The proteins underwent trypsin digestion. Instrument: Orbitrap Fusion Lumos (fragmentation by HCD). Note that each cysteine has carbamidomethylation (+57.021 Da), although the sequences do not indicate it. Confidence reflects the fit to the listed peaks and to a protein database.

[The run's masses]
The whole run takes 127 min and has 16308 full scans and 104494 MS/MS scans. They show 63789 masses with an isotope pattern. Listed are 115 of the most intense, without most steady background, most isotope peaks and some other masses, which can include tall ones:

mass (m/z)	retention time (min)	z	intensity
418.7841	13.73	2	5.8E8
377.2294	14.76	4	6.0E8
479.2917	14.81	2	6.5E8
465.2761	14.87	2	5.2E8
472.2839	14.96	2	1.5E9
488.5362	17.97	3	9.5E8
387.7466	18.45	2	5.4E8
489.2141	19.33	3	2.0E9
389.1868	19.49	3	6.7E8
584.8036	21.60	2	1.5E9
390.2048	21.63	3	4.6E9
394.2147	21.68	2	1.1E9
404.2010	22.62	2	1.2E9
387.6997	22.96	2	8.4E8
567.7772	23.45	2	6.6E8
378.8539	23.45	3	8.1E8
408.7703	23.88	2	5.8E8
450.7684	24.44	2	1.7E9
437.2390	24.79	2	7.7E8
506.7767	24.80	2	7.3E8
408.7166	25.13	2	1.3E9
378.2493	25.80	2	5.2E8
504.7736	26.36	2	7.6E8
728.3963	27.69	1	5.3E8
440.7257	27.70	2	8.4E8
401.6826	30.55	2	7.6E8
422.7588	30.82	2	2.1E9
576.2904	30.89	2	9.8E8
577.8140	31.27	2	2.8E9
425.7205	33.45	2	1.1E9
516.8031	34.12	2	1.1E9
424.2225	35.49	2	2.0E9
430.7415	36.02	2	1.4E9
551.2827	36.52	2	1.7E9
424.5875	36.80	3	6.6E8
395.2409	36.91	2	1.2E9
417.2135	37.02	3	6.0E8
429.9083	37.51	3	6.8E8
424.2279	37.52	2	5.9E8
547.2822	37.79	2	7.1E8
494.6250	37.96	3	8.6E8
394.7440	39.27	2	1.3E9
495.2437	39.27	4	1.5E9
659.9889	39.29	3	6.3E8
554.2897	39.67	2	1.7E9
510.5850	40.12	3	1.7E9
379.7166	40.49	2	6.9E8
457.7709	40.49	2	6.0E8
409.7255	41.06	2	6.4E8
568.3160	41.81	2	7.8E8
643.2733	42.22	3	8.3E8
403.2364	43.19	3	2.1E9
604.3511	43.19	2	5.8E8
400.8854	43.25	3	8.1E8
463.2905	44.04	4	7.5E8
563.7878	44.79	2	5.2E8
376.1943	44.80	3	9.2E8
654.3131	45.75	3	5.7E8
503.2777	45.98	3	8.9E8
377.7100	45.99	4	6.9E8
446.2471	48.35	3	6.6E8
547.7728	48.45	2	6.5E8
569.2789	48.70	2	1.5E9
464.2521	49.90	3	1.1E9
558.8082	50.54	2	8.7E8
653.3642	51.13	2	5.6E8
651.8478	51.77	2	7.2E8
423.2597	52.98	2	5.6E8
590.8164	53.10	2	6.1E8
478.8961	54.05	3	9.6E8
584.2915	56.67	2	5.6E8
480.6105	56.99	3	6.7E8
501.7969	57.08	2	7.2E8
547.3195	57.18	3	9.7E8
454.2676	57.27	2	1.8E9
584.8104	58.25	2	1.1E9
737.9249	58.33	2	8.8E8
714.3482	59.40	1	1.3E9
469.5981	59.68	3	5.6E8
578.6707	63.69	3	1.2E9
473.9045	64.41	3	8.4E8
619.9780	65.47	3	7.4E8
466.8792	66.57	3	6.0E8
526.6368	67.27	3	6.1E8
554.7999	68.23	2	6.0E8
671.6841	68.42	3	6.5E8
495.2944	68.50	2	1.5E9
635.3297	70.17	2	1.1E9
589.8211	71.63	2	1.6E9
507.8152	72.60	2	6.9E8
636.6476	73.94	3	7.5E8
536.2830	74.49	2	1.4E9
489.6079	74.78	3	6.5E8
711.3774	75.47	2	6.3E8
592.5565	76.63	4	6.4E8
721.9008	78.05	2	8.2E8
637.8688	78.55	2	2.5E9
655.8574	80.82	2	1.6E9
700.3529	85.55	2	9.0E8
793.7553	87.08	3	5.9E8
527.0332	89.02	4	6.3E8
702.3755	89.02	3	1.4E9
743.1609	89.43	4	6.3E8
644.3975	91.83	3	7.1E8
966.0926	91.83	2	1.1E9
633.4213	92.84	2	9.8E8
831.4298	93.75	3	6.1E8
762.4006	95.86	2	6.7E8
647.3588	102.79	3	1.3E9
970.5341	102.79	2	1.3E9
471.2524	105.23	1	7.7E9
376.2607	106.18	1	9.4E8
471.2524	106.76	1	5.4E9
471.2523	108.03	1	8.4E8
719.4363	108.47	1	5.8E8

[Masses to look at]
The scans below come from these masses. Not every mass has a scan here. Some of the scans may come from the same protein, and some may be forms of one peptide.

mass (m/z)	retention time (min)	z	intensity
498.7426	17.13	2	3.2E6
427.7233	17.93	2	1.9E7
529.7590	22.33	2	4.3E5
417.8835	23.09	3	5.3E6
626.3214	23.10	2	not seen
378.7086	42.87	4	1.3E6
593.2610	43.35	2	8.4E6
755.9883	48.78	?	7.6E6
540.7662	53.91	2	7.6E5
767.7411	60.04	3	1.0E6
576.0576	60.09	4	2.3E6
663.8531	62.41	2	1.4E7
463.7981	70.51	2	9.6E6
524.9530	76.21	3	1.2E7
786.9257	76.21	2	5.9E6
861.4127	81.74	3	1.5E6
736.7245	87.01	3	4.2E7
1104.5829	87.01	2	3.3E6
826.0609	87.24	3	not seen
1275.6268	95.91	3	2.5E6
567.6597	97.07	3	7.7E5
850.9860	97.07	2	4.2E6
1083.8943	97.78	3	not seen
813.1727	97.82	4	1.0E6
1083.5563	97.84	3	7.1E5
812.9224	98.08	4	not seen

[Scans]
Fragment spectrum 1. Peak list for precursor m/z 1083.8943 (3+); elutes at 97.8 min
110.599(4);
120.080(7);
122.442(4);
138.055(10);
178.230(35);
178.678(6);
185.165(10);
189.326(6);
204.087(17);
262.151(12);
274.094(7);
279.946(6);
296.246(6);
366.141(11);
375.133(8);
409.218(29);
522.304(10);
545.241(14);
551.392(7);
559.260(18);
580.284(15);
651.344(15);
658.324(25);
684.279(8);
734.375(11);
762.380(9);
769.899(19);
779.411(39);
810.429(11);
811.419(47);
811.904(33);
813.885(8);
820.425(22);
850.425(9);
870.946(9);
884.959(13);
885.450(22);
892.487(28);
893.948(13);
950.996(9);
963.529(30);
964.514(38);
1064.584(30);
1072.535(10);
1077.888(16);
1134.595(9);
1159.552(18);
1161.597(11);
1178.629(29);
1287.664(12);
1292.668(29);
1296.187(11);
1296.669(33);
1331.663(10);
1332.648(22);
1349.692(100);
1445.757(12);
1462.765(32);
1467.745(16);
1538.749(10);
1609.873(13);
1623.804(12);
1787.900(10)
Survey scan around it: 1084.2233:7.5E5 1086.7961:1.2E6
Hits:
- VAVCDIPPRGLSMAATFIGNNTAIQELFSR at M+1 0.99
Ions assigned: [(120.080, "imm(F)"), (262.151, "y2"), (375.133, "internal-VCD"), (409.218, "y3"), (522.304, "y4"), (545.241, "b5"), (651.344, "y5"), (658.324, "b6"), (734.375, "b14^2+"), (762.380, "y6-NH3"), (769.899, "b15^2+"), (779.411, "y6"), (811.419, "b16-H2O^2+"), (811.904, "b16-NH3^2+"), (820.425, "b16^2+"), (884.959, "b17-H2O^2+"), (885.450, "b17-NH3^2+"), (892.487, "y7"), (893.948, "b17^2+"), (963.529, "y8"), (1064.584, "y9"), (1077.888, "precursor-NH3^3+"), (1161.597, "b11-NH3"), (1178.629, "b11"), (1287.664, "y24-NH3^2+"), (1292.668, "y11"), (1296.187, "y24^2+"), (1331.663, "y12-H2O"), (1332.648, "y12-NH3"), (1349.692, "y12"), (1445.757, "y13-NH3"), (1462.765, "y13"), (1467.745, "b14")]

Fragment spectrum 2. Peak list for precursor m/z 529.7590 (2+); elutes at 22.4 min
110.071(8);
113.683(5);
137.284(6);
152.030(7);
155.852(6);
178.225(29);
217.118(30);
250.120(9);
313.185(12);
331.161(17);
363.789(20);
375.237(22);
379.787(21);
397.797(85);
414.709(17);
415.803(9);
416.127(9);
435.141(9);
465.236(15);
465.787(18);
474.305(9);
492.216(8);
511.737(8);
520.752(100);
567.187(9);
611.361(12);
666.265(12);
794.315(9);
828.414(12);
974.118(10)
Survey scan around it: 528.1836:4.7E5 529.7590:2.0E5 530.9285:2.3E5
Hits:
- ETGCHVLSR 0.99
Ions assigned: [(110.071, "imm(H)"), (375.237, "y3"), (414.709, "y7^2+"), (465.236, "y8^2+"), (474.305, "y4"), (520.752, "precursor-H2O^2+"), (567.187, "b5-H2O"), (611.361, "y5"), (666.265, "b6-H2O"), (828.414, "y7")]

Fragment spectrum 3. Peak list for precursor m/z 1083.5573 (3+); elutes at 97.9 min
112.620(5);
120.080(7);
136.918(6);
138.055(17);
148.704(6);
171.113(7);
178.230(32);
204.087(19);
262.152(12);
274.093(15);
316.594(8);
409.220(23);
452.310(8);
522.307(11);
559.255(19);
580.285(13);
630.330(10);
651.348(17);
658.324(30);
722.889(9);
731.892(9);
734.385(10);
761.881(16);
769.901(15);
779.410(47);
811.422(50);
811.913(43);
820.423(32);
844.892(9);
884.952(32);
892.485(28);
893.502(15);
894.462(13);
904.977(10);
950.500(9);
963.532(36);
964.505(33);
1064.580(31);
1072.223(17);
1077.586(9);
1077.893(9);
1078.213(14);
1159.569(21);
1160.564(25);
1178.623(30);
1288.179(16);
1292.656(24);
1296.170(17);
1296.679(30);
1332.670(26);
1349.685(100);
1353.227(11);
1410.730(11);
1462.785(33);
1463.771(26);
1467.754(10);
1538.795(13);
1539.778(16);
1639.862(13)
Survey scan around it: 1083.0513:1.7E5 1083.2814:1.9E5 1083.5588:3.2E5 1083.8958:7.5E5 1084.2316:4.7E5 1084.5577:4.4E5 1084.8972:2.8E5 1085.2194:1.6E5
Hits:
- VAVCDIPPRGLSMAATFIGNNTAIQELFSR 0.99
Ions assigned: [(120.080, "imm(F)"), (171.113, "b2"), (262.152, "y2"), (409.220, "y3"), (522.307, "y4"), (630.330, "a6"), (651.348, "y5"), (658.324, "b6"), (722.889, "y13-H2O^2+"), (731.892, "y13^2+"), (734.385, "b14^2+"), (769.901, "b15^2+"), (779.410, "y6"), (811.422, "b16-H2O^2+"), (811.913, "b16-NH3^2+"), (820.423, "b16^2+"), (884.952, "b17-H2O^2+"), (892.485, "y7"), (950.500, "b18^2+"), (963.532, "y8"), (1064.580, "y9"), (1077.893, "precursor-NH3^3+"), (1178.623, "b11"), (1292.656, "y11"), (1296.170, "y24^2+"), (1296.679, "y24^2+ isotope"), (1332.670, "y12-NH3"), (1349.685, "y12"), (1462.785, "y13"), (1467.754, "b14"), (1538.795, "b15"), (1539.778, "y28^2+"), (1639.862, "b16")]

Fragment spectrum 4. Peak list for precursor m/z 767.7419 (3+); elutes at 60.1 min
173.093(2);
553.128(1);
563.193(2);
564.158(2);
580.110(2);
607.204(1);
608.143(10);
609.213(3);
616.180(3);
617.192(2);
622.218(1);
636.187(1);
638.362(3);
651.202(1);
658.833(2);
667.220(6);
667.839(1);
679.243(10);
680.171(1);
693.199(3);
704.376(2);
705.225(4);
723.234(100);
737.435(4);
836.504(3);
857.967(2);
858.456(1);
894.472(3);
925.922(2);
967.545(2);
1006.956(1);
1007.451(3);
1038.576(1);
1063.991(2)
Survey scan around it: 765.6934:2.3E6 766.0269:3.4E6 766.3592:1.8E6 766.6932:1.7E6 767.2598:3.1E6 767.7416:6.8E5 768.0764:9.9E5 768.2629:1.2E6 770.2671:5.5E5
Hits:
- AEATTLHVAPQGSAMVVSTFRK 0.90
Ions assigned: [(173.093, "a2"), (638.362, "y5"), (658.833, "b14-H2O^2+"), (667.839, "b14^2+"), (704.376, "y13^2+"), (737.435, "y6"), (836.504, "y7"), (857.967, "y16^2+"), (894.472, "b9"), (967.545, "y8"), (1038.576, "y9")]

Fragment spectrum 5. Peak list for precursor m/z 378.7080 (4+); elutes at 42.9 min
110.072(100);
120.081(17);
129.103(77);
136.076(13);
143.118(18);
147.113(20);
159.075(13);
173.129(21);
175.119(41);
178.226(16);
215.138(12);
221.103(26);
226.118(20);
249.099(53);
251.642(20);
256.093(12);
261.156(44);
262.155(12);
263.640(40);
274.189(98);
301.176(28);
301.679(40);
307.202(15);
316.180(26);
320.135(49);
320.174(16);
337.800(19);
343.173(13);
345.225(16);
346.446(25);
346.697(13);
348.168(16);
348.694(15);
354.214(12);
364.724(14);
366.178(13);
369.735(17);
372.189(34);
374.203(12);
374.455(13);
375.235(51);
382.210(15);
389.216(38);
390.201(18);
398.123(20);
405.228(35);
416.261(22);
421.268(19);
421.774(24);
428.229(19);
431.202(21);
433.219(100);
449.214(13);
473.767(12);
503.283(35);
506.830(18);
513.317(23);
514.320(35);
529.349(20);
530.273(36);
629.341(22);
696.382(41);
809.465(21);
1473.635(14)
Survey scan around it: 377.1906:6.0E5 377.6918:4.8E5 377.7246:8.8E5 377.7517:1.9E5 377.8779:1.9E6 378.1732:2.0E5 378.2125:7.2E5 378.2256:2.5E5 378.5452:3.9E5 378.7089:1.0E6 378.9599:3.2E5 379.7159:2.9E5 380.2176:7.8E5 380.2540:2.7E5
Hits:
- EHVTVHLGLHDVR 0.99
Ions assigned: [(110.072, "imm(H)"), (175.119, "y1"), (249.099, "b2-H2O"), (263.640, "y4^2+"), (274.189, "y2"), (316.180, "y8^3+"), (343.173, "b6-H2O^2+"), (346.446, "y12^4+"), (346.697, "y12^4+ isotope"), (348.168, "b3-H2O"), (348.694, "y6^2+"), (366.178, "b3"), (372.189, "y3-NH3"), (374.203, "precursor-H2O^4+"), (374.455, "precursor-NH3^4+"), (389.216, "y3"), (428.229, "b8-H2O^2+"), (449.214, "b4-H2O"), (473.767, "y8^2+"), (696.382, "y6"), (809.465, "y7")]

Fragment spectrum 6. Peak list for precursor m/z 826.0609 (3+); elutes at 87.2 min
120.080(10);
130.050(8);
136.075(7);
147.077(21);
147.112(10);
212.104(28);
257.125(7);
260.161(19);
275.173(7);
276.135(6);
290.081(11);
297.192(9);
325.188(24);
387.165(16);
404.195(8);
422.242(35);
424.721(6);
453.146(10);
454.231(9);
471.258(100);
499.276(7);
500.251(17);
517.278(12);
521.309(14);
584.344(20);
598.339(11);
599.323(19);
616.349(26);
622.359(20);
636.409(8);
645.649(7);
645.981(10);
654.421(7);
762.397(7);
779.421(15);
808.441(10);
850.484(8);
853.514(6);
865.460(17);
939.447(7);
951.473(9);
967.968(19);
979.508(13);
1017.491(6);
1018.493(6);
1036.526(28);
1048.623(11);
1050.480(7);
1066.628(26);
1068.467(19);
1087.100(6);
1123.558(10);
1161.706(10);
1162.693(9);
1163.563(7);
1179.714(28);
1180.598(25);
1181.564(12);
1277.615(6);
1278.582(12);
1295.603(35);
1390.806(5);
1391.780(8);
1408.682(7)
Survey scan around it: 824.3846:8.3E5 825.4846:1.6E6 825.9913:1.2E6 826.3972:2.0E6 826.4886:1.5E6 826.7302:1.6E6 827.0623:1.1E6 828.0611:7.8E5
Hits:
- QQFLVYCEIDGSGNGWTVFQK 0.99
Ions assigned: [(120.080, "imm(F)"), (136.075, "imm(Y)"), (147.112, "y1"), (257.125, "b2"), (275.173, "y2"), (276.135, "internal-QF"), (290.081, "internal-CE"), (387.165, "b3-NH3"), (404.195, "b3"), (422.242, "y3"), (424.721, "y7-NH3^2+"), (453.146, "internal-YCE"), (499.276, "b4-H2O"), (500.251, "b4-NH3"), (517.278, "b4"), (521.309, "y4"), (598.339, "b5-H2O"), (599.323, "b5-NH3"), (616.349, "b5"), (622.359, "y5"), (762.397, "b6-NH3"), (779.421, "b6"), (808.441, "y6"), (865.460, "y7"), (939.447, "b7"), (979.508, "y8"), (1018.493, "y9-H2O"), (1036.526, "y9"), (1050.480, "b8-H2O"), (1068.467, "b8"), (1123.558, "y10"), (1163.563, "b9-H2O"), (1181.564, "b9"), (1277.615, "y12-H2O"), (1278.582, "b10-H2O"), (1295.603, "y12"), (1408.682, "y13")]

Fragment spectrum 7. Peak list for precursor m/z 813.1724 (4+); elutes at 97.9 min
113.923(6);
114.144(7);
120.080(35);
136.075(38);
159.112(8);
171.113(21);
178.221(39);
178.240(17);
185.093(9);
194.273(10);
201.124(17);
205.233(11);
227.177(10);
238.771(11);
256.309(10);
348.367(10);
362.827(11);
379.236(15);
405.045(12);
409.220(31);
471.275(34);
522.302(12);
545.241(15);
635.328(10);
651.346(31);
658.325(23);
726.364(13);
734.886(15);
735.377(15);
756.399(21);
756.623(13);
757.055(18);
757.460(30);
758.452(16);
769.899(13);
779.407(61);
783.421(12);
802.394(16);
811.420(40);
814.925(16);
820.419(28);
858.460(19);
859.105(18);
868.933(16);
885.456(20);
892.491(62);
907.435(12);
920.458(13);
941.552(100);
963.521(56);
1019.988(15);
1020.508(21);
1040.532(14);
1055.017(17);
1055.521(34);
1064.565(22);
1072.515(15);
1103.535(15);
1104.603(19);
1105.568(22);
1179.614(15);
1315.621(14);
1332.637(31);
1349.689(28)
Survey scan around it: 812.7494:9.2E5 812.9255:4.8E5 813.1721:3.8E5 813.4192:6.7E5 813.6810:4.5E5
Hits:
- VAVCDIPPRGLSMAATFIGNNTAIQELFSR at M+1 0.90
Ions assigned: [(120.080, "imm(F)"), (171.113, "b2"), (409.220, "y3"), (522.302, "y4"), (545.241, "b5"), (651.346, "y5"), (658.325, "b6"), (769.899, "b15^2+"), (779.407, "y6"), (811.420, "b16-H2O^2+"), (820.419, "b16^2+"), (892.491, "y7"), (963.521, "y8"), (1064.565, "y9"), (1349.689, "y12")]

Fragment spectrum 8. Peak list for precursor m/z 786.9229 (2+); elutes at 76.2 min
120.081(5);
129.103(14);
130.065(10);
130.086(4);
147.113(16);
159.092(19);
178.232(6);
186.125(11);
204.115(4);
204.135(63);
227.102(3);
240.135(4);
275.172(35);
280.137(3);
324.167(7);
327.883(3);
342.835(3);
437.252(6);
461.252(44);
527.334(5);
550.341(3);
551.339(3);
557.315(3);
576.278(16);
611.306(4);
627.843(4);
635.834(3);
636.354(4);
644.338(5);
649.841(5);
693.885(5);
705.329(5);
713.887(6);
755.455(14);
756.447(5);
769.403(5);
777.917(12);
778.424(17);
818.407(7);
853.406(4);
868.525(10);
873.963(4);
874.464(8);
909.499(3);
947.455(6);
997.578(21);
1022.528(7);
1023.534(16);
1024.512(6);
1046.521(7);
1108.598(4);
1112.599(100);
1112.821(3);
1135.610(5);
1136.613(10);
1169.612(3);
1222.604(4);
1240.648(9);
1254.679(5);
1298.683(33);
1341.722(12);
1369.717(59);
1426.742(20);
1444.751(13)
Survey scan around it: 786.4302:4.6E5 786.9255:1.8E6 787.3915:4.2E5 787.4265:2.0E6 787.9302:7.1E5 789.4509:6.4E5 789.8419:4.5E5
Hits:
- GSILRVELEDWAGK 0.99
Ions assigned: [(129.103, "y1-H2O"), (130.086, "y1-NH3"), (147.113, "y1"), (159.092, "imm(W)"), (186.125, "y2-H2O"), (204.135, "y2"), (240.135, "b3-H2O"), (275.172, "y3"), (461.252, "y4"), (527.334, "b5"), (576.278, "y5"), (649.841, "b11^2+"), (705.329, "y6"), (755.455, "b7"), (777.917, "precursor-H2O^2+"), (778.424, "precursor-NH3^2+"), (818.407, "y7"), (868.525, "b8"), (947.455, "y8"), (997.578, "b9"), (1046.521, "y9"), (1112.599, "b10"), (1298.683, "b11"), (1341.722, "a12"), (1369.717, "b12"), (1426.742, "b13")]

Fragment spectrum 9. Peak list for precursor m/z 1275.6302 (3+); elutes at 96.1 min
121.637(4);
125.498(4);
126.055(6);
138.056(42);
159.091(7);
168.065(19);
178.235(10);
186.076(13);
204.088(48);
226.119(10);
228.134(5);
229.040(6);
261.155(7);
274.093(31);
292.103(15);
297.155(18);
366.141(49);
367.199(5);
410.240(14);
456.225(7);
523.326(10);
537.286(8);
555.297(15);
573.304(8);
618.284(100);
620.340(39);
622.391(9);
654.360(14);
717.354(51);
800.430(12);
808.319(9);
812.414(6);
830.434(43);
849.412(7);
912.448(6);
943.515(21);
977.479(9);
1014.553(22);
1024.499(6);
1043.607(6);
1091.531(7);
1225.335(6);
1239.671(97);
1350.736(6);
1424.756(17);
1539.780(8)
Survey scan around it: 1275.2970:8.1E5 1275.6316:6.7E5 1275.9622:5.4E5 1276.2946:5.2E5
Hits:
- LSWSVVQGPFDSFVVQYQDTDGQPQALLVGGDQNK at M+2 0.85
Ions assigned: [(159.091, "imm(W)"), (226.119, "internal-QP"), (228.134, "internal-VQ"), (261.155, "y2"), (297.155, "internal-PQA"), (410.240, "internal-PQAL"), (456.225, "b4-H2O"), (523.326, "internal-PQALL"), (555.297, "b5-H2O"), (573.304, "b5"), (618.284, "y6"), (620.340, "y12^2+"), (622.391, "internal-PQALLV"), (654.360, "b6-H2O"), (717.354, "y7"), (800.430, "b7"), (830.434, "y8"), (943.515, "y9"), (1014.553, "y10"), (1239.671, "y12"), (1424.756, "y14"), (1539.780, "y15")]

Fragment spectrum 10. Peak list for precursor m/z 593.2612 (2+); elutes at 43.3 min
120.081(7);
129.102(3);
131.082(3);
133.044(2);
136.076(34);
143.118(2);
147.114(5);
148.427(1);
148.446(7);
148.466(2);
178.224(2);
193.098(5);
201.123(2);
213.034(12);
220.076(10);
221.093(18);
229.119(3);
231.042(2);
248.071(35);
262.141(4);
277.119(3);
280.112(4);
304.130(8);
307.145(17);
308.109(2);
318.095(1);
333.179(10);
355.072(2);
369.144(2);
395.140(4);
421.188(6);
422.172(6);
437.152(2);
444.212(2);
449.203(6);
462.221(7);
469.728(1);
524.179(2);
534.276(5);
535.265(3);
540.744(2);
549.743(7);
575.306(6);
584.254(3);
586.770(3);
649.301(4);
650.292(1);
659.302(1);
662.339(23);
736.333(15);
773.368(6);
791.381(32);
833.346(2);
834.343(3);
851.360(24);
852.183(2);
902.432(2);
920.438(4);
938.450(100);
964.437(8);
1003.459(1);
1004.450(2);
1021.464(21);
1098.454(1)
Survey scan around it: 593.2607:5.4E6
Hits:
- SCFESLEADK 0.99
Ions assigned: [(120.081, "imm(F)"), (129.102, "y1-H2O"), (133.044, "imm(C(cam))"), (147.114, "y1"), (201.123, "internal-SL"), (220.076, "a2"), (248.071, "b2"), (262.141, "y2"), (277.119, "internal-FE"), (280.112, "internal-CF-CO"), (308.109, "internal-CF"), (333.179, "y3"), (395.140, "b3"), (437.152, "internal-CFE"), (444.212, "y4-H2O"), (462.221, "y4"), (469.728, "y8^2+"), (524.179, "b4"), (540.744, "y9-H2O^2+"), (549.743, "y9^2+"), (575.306, "y5"), (584.254, "precursor-H2O^2+"), (662.339, "y6"), (773.368, "y7-H2O"), (791.381, "y7"), (920.438, "y8-H2O"), (938.450, "y8")]

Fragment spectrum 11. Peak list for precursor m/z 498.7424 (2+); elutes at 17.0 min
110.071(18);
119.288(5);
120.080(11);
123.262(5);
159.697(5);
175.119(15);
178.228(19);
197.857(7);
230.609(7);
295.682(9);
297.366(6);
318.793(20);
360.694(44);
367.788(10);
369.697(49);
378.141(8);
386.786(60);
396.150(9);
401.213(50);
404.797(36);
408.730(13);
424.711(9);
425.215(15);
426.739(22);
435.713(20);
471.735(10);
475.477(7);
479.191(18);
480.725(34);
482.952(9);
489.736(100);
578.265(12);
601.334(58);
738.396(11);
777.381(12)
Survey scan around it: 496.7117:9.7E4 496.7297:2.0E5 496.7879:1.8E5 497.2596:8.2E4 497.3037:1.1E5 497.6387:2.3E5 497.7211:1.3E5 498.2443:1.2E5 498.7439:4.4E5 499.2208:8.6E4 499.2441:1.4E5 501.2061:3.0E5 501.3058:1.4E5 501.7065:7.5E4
Hits:
- EEHTVPER 0.95
Ions assigned: [(110.071, "imm(H)"), (175.119, "y1"), (360.694, "y6-H2O^2+"), (369.697, "y6^2+"), (378.141, "b3-H2O"), (396.150, "b3"), (401.213, "y3"), (425.215, "y7-H2O^2+"), (479.191, "b4-H2O"), (489.736, "precursor-H2O^2+"), (601.334, "y5"), (738.396, "y6")]

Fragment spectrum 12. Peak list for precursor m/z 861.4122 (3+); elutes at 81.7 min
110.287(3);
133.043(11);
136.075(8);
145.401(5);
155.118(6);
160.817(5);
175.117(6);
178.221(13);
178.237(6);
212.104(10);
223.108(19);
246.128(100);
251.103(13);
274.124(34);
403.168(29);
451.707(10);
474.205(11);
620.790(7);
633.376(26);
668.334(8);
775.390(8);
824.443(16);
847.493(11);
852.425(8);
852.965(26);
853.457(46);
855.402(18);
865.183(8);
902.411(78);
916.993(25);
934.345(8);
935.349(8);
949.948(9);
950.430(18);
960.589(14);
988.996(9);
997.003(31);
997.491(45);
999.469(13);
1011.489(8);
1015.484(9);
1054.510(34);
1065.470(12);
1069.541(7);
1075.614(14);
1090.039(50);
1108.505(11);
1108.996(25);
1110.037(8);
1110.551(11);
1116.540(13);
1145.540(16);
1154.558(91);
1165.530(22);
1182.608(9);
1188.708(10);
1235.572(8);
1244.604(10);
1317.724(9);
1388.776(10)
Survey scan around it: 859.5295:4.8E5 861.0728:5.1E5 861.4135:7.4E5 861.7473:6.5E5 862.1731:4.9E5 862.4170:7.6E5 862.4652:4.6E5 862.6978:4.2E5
Hits:
- CIEADCGQMQAELDLTISAATRK at M+1 0.99
Ions assigned: [(133.043, "a1"), (246.128, "a2"), (274.124, "b2"), (403.168, "b3"), (474.205, "b4"), (633.376, "y6"), (824.443, "y15^2+"), (847.493, "y8"), (855.402, "precursor-NH3^3+"), (916.993, "y17^2+"), (934.345, "b8"), (935.349, "b8 isotope"), (960.589, "y9"), (997.003, "y18^2+"), (1054.510, "y19^2+"), (1075.614, "y10"), (1090.039, "y20^2+"), (1145.540, "y21-H2O^2+"), (1154.558, "y21^2+"), (1188.708, "y11"), (1317.724, "y12"), (1388.776, "y13")]

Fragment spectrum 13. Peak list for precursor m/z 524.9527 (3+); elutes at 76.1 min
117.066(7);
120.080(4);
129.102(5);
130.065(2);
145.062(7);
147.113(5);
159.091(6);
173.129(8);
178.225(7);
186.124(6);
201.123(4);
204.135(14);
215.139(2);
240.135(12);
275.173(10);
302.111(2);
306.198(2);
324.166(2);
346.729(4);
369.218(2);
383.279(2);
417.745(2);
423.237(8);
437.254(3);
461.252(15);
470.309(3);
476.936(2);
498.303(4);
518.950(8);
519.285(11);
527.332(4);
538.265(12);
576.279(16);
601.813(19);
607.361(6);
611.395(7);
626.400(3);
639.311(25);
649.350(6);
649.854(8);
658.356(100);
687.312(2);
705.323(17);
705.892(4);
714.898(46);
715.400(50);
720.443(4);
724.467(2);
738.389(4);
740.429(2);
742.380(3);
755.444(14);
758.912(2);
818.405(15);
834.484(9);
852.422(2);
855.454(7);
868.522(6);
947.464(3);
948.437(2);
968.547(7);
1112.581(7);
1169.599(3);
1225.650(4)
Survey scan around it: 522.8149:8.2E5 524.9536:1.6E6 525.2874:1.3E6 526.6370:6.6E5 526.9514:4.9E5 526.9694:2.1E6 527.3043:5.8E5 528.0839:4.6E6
The same neutral mass as scan 8, at another charge and at about the same time. The peaks in common include that scan's b8, y1, y2, y3, y4, y5, y6 and y7.
Hits:
- GSILRVELEDWAGK 0.99
Ions assigned: [(117.066, "a2"), (129.102, "y1-H2O"), (145.062, "b2"), (147.113, "y1"), (159.091, "imm(W)"), (173.129, "internal-SI-CO"), (186.124, "y2-H2O"), (201.123, "internal-SI"), (204.135, "y2"), (240.135, "b3-H2O"), (275.173, "y3"), (369.218, "b7-H2O^2+"), (383.279, "internal-ILR"), (461.252, "y4"), (470.309, "internal-SILR"), (476.936, "y12^3+"), (498.303, "internal-LRVE"), (518.950, "precursor-H2O^3+"), (519.285, "precursor-H2O^3+ isotope"), (527.332, "b5"), (576.279, "y5"), (601.813, "y10^2+"), (626.400, "b6"), (649.350, "y11-H2O^2+"), (649.854, "y11-H2O^2+ isotope"), (658.356, "y11^2+"), (687.312, "y6-H2O"), (705.323, "y6"), (705.892, "y12-H2O^2+"), (714.898, "y12^2+"), (715.400, "y12^2+ isotope"), (755.444, "b7"), (818.405, "y7"), (868.522, "b8")]

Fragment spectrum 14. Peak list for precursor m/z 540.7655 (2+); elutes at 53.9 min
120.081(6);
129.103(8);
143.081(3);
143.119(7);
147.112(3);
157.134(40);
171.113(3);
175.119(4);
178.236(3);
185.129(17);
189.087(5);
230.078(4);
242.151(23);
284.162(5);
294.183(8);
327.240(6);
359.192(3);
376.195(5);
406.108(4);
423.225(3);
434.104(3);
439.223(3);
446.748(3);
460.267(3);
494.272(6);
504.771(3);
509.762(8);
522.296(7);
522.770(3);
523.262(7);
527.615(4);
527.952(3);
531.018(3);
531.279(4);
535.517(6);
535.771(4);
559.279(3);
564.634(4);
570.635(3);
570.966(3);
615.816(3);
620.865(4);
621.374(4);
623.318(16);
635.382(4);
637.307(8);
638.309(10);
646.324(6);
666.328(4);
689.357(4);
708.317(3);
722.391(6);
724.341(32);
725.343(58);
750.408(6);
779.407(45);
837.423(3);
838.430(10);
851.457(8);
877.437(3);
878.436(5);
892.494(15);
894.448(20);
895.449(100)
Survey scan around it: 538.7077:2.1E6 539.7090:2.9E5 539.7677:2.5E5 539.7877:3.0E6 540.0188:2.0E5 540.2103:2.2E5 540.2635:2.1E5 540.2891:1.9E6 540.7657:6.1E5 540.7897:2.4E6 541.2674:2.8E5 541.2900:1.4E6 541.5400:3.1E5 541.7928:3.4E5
Hits:
- DNTDLVEFK 0.90
Ions assigned: [(120.081, "imm(F)"), (129.103, "y1-H2O"), (147.112, "y1"), (230.078, "b2"), (294.183, "y2"), (423.225, "y3"), (522.296, "y4"), (635.382, "y5"), (750.408, "y6"), (851.457, "y7")]
Likely co-fragmented peptide: ALGLSNFNSR (2+, m/z 539.79): y1 175.119, b2 185.129, b3 242.151, y3 376.195, y4 523.262, y5 637.307, y6 724.341, y7 837.423, y8 894.448

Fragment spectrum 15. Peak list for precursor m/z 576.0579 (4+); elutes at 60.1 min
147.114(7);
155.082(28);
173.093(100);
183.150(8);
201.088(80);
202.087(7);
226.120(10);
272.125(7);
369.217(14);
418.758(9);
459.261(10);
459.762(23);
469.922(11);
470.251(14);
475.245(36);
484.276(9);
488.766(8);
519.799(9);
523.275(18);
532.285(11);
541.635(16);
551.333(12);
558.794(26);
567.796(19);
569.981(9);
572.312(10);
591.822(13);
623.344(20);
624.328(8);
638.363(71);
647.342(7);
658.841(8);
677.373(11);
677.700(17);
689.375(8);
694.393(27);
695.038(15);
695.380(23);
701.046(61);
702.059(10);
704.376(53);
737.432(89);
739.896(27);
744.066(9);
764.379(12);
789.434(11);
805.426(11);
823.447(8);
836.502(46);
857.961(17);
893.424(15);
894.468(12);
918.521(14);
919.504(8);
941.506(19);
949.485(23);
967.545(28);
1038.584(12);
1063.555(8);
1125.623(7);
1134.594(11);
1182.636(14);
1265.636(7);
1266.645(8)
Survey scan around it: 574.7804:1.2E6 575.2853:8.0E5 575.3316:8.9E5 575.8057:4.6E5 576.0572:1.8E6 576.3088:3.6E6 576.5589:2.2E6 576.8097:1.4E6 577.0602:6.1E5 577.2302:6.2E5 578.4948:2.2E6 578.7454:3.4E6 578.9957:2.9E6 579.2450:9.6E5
Same neutral mass as scan 4, at another charge and at about the same time. Recurring here: that scan's b9, y5, y6, y7, y8, y9, y13^2+ and y16^2+.
Hits:
- AEATTLHVAPQGSAMVVSTFRK 0.99
Ions assigned: [(147.114, "y1"), (173.093, "a2"), (201.088, "b2"), (226.120, "internal-PQ"), (272.125, "b3"), (369.217, "y6^2+"), (418.758, "y7^2+"), (469.922, "y13^3+"), (484.276, "y8^2+"), (519.799, "y9^2+"), (551.333, "y4"), (572.312, "y16^3+"), (591.822, "y11^2+"), (638.363, "y5"), (647.342, "y12-NH3^2+"), (658.841, "b14-H2O^2+"), (677.373, "y19^3+"), (695.380, "y13-H2O^2+"), (701.046, "y20^3+"), (704.376, "y13^2+"), (737.432, "y6"), (739.896, "y14^2+"), (744.066, "y21^3+"), (789.434, "y15^2+"), (805.426, "b8-H2O"), (823.447, "b8"), (836.502, "y7"), (857.961, "y16^2+"), (894.468, "b9"), (967.545, "y8"), (1038.584, "y9"), (1125.623, "y10"), (1182.636, "y11")]

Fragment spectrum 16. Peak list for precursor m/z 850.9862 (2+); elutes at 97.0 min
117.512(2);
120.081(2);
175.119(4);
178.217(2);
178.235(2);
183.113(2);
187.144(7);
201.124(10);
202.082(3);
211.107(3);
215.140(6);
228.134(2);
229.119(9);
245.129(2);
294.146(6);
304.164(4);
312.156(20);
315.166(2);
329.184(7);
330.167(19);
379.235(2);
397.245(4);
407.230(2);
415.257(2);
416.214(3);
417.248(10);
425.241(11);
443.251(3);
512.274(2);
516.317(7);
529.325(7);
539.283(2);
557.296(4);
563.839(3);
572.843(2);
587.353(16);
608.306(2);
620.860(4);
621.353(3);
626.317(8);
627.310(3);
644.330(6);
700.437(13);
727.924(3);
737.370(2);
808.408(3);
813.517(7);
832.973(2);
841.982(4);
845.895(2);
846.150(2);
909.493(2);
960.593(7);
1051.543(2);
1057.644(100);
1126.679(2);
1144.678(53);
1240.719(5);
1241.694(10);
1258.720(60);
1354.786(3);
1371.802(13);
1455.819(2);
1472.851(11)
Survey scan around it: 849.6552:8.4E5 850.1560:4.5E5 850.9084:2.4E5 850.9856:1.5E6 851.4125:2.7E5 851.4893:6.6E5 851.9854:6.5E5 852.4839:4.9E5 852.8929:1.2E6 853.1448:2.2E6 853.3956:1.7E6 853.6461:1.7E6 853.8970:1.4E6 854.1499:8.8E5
Hits:
- EVTLNSPFLLAVLER 0.99
Ions assigned: [(120.081, "imm(F)"), (175.119, "y1"), (187.144, "internal-TL-CO"), (201.124, "a2"), (202.082, "internal-NS"), (211.107, "b2-H2O"), (215.140, "internal-TL"), (228.134, "internal-LN"), (229.119, "b2"), (245.129, "internal-PF"), (304.164, "y2"), (312.156, "b3-H2O"), (315.166, "internal-LNS"), (329.184, "internal-TLN"), (330.167, "b3"), (415.257, "a4"), (416.214, "internal-TLNS"), (417.248, "y3"), (425.241, "b4-H2O"), (443.251, "b4"), (516.317, "y4"), (529.325, "y9^2+"), (539.283, "b5-H2O"), (557.296, "b5"), (563.839, "y10-H2O^2+"), (572.843, "y10^2+"), (587.353, "y5"), (620.860, "y11-H2O^2+"), (621.353, "y11-NH3^2+"), (626.317, "b6-H2O"), (644.330, "b6"), (700.437, "y6"), (727.924, "y13-H2O^2+"), (813.517, "y7"), (841.982, "precursor-H2O^2+"), (960.593, "y8"), (1057.644, "y9"), (1144.678, "y10"), (1240.719, "y11-H2O"), (1241.694, "y11-NH3"), (1258.720, "y11"), (1354.786, "y12-NH3"), (1371.802, "y12"), (1455.819, "y13-NH3"), (1472.851, "y13")]

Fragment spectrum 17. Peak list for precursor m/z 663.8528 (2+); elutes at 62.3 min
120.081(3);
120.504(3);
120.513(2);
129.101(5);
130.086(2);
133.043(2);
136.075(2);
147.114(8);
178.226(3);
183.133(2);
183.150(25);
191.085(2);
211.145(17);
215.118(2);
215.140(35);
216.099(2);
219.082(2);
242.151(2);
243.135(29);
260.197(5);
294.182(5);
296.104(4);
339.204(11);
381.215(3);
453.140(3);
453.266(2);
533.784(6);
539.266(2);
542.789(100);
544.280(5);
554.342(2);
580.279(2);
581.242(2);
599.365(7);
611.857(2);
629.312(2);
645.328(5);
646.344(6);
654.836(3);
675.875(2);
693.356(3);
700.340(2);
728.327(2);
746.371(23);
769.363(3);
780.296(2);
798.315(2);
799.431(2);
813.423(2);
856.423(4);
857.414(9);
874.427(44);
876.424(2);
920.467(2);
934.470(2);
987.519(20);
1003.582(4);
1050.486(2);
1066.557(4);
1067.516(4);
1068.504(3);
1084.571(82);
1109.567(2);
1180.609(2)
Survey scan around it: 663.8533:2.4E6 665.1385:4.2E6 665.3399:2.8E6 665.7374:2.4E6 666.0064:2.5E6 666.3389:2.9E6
Hits:
- IEPLQTTYSFK 0.99
Ions assigned: [(120.081, "imm(F)"), (129.101, "y1-H2O"), (130.086, "y1-NH3"), (136.075, "imm(Y)"), (147.114, "y1"), (183.150, "internal-PL-CO"), (211.145, "internal-PL"), (215.140, "a2"), (242.151, "internal-LQ"), (243.135, "b2"), (294.182, "y2"), (339.204, "internal-PLQ"), (381.215, "y3"), (453.266, "b4"), (533.784, "y9-H2O^2+"), (542.789, "y9^2+"), (544.280, "y4"), (645.328, "y5"), (746.371, "y6"), (856.423, "y7-H2O"), (857.414, "y7-NH3"), (874.427, "y7"), (987.519, "y8"), (1066.557, "y9-H2O"), (1084.571, "y9")]

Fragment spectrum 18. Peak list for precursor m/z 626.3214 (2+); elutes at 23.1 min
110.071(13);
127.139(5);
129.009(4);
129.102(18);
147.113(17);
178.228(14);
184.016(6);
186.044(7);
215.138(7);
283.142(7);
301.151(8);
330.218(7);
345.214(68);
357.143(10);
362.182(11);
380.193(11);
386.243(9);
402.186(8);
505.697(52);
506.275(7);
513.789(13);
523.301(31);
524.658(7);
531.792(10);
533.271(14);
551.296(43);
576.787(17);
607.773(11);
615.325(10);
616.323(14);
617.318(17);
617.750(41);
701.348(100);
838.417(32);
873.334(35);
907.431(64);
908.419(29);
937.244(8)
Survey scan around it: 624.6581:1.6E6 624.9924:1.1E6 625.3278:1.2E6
Hits:
- VSNLHPGSDPTK 0.99
Ions assigned: [(110.071, "imm(H)"), (129.102, "y1-H2O"), (147.113, "y1"), (283.142, "b3-H2O"), (301.151, "b3"), (345.214, "y3"), (357.143, "internal-PGSD"), (523.301, "a5"), (533.271, "y10^2+"), (551.296, "b5"), (576.787, "y11^2+"), (617.318, "precursor-H2O^2+"), (701.348, "y7"), (907.431, "b9")]

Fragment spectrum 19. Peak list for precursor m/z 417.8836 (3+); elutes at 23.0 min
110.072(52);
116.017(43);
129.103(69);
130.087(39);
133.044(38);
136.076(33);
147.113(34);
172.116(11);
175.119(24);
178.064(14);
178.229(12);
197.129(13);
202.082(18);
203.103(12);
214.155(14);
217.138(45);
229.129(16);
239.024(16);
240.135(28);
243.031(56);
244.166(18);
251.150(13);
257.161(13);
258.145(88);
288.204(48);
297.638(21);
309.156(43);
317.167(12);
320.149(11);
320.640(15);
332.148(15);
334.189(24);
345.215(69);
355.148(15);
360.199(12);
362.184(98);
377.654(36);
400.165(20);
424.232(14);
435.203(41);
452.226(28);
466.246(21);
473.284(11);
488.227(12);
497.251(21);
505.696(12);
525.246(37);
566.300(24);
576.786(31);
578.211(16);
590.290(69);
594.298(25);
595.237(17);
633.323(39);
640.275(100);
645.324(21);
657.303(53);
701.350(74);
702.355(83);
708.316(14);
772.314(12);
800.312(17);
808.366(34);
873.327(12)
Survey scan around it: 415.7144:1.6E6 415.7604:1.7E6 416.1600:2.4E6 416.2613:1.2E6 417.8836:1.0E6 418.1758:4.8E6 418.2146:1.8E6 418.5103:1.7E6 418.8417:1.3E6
Same neutral mass as scan 18, at another charge and at about the same time. Recurring here: scan 18's y1, y3, y7 and y11^2+.
Hits:
- VSNLHPGSDPTK 0.90
Ions assigned: [(110.072, "imm(H)"), (129.103, "y1-H2O"), (130.087, "y1-NH3"), (147.113, "y1"), (345.215, "y3"), (576.786, "y11^2+"), (701.350, "y7")]

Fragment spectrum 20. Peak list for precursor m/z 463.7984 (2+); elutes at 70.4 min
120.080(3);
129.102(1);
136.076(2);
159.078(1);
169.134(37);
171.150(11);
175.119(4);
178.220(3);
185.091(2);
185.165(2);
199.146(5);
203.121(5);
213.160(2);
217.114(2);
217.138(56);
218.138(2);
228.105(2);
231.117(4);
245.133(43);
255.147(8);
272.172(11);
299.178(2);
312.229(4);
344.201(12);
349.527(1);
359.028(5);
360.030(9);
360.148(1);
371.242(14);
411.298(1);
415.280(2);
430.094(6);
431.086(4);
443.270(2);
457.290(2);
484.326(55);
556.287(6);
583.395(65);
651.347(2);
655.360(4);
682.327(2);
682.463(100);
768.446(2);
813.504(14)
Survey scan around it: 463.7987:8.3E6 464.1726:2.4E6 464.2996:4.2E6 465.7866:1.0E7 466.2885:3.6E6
Hits:
- LMVVLVPR 0.99
Ions assigned: [(171.150, "internal-VV-CO"), (175.119, "y1"), (185.165, "internal-VL-CO"), (199.146, "internal-VV"), (203.121, "internal-MV-CO"), (213.160, "internal-VL"), (217.138, "a2"), (231.117, "internal-MV"), (245.133, "b2"), (255.147, "y2-NH3"), (272.172, "y2"), (312.229, "internal-VVL"), (344.201, "b3"), (371.242, "y3"), (411.298, "internal-VVLV"), (443.270, "b4"), (484.326, "y4"), (583.395, "y5"), (682.463, "y6"), (813.504, "y7")]

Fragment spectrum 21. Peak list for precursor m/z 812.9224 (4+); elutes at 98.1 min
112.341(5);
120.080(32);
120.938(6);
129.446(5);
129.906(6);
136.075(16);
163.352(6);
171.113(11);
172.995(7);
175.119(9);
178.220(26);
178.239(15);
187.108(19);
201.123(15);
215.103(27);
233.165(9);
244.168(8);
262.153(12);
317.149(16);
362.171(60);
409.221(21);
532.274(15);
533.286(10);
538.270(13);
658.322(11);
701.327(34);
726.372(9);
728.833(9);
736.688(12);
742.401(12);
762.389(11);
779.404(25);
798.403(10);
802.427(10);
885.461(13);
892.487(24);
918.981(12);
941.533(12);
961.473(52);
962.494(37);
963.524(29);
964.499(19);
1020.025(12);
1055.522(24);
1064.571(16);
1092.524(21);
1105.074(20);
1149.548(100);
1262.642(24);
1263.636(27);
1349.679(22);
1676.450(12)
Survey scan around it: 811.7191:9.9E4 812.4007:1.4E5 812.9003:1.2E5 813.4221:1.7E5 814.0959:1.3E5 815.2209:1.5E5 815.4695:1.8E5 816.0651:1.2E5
The same neutral mass as scan 3, at another charge and at about the same time. Shared peaks include that scan's b6, y2, y3, y6, y7, y8, y9 and y12.
Hits:
- VAVCDIPPRGLSMAATFIGNNTAIQELFSR 0.90
Ions assigned: [(120.080, "imm(F)"), (171.113, "b2"), (175.119, "y1"), (262.153, "y2"), (409.221, "y3"), (533.286, "b10^2+"), (658.322, "b6"), (779.404, "y6"), (892.487, "y7"), (963.524, "y8"), (1064.571, "y9"), (1349.679, "y12")]

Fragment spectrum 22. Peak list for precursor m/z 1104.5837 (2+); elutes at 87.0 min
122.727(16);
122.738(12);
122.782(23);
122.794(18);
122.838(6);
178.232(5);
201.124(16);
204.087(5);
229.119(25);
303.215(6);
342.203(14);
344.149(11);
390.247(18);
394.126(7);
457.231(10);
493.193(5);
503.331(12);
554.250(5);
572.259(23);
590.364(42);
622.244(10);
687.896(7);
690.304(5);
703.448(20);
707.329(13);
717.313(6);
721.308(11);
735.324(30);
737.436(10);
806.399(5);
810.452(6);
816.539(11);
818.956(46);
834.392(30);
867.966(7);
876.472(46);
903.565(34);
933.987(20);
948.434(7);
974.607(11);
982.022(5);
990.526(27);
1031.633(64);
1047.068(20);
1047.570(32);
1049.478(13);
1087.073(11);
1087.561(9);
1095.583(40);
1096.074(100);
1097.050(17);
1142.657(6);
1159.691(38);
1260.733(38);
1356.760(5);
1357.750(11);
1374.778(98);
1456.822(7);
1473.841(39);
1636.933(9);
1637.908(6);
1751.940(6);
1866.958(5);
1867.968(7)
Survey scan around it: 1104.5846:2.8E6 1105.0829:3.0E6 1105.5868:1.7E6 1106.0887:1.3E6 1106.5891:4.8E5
Hits:
- DLLDDYVNTQGASLLSLSRK 0.99
Ions assigned: [(201.124, "a2"), (229.119, "b2"), (303.215, "y2"), (342.203, "b3"), (344.149, "internal-LDD"), (390.247, "y3"), (394.126, "internal-DDY"), (457.231, "b4"), (493.193, "internal-DDYV"), (503.331, "y4"), (554.250, "b5-H2O"), (572.259, "b5"), (590.364, "y5"), (687.896, "y13^2+"), (703.448, "y6"), (707.329, "a6"), (717.313, "b6-H2O"), (735.324, "b6"), (806.399, "a7"), (810.452, "y15-NH3^2+"), (816.539, "y7"), (818.956, "y15^2+"), (834.392, "b7"), (867.966, "y16-NH3^2+"), (876.472, "y16^2+"), (903.565, "y8"), (933.987, "y17^2+"), (948.434, "b8"), (974.607, "y9"), (982.022, "y18-NH3^2+"), (990.526, "y18^2+"), (1031.633, "y10"), (1047.068, "y19^2+"), (1047.570, "y19^2+ isotope"), (1049.478, "b9"), (1095.583, "precursor-H2O^2+"), (1096.074, "precursor-NH3^2+"), (1142.657, "y11-NH3"), (1159.691, "y11"), (1260.733, "y12"), (1356.760, "y13-H2O"), (1357.750, "y13-NH3"), (1374.778, "y13"), (1456.822, "y14-NH3"), (1473.841, "y14"), (1751.940, "y16"), (1866.958, "y17"), (1867.968, "y17 isotope")]

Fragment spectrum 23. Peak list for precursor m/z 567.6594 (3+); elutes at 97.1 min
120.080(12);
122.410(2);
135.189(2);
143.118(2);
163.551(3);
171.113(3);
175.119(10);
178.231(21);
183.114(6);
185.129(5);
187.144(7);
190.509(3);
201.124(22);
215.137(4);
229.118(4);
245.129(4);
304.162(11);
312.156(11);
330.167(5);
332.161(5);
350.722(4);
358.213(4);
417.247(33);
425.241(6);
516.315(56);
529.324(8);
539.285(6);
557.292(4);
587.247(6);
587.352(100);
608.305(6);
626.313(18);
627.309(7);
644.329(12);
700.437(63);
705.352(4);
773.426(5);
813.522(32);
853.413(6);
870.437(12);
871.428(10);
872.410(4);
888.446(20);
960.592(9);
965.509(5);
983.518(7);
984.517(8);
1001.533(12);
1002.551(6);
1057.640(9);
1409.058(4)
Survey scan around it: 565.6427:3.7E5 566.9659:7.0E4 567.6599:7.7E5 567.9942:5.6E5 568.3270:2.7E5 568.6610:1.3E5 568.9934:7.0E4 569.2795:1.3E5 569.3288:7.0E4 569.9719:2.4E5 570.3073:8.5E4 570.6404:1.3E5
Same neutral mass as scan 16, at another charge and at about the same time. The peaks in common include scan 16's y3, y4, y5, y6, y7, y8, y9 and y9^2+.
Hits:
- EVTLNSPFLLAVLER 0.99
Ions assigned: [(120.080, "imm(F)"), (143.118, "internal-AV-CO"), (171.113, "internal-AV"), (175.119, "y1"), (185.129, "internal-LA"), (201.124, "a2"), (229.118, "b2"), (245.129, "internal-PF"), (304.162, "y2"), (312.156, "b3-H2O"), (330.167, "b3"), (332.161, "internal-SPF"), (350.722, "y6^2+"), (358.213, "internal-PFL"), (417.247, "y3"), (425.241, "b4-H2O"), (516.315, "y4"), (529.324, "y9^2+"), (539.285, "b5-H2O"), (557.292, "b5"), (587.352, "y5"), (626.313, "b6-H2O"), (644.329, "b6"), (700.437, "y6"), (813.522, "y7"), (870.437, "b8-H2O"), (871.428, "b8-NH3"), (888.446, "b8"), (960.592, "y8"), (983.518, "b9-H2O"), (984.517, "b9-H2O isotope"), (1001.533, "b9"), (1057.640, "y9")]

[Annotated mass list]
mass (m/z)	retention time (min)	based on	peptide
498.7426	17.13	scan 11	EEHTVPER
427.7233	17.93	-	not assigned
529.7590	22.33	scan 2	ETGCHVLSR
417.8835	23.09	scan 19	VSNLHPGSDPTK
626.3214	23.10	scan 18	VSNLHPGSDPTK
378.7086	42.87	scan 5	EHVTVHLGLHDVR
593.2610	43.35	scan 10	SCFESLEADK
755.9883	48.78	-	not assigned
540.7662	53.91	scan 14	DNTDLVEFK
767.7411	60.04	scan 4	AEATTLHVAPQGSAMVVSTFRK
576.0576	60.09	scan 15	AEATTLHVAPQGSAMVVSTFRK
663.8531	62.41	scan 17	IEPLQTTYSFK
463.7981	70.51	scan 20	LMVVLVPR
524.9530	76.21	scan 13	GSILRVELEDWAGK
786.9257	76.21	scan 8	GSILRVELEDWAGK
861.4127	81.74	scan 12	CIEADCGQMQAELDLTISAATRK at M+1
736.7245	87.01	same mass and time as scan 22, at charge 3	DLLDDYVNTQGASLLSLSRK
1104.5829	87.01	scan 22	DLLDDYVNTQGASLLSLSRK
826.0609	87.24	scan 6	QQFLVYCEIDGSGNGWTVFQK
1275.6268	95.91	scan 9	LSWSVVQGPFDSFVVQYQDTDGQPQALLVGGDQNK at M+2
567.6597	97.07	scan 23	EVTLNSPFLLAVLER
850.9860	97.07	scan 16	EVTLNSPFLLAVLER
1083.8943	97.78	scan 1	VAVCDIPPRGLSMAATFIGNNTAIQELFSR at M+1
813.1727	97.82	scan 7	VAVCDIPPRGLSMAATFIGNNTAIQELFSR at M+1
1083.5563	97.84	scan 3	VAVCDIPPRGLSMAATFIGNNTAIQELFSR
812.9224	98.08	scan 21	VAVCDIPPRGLSMAATFIGNNTAIQELFSR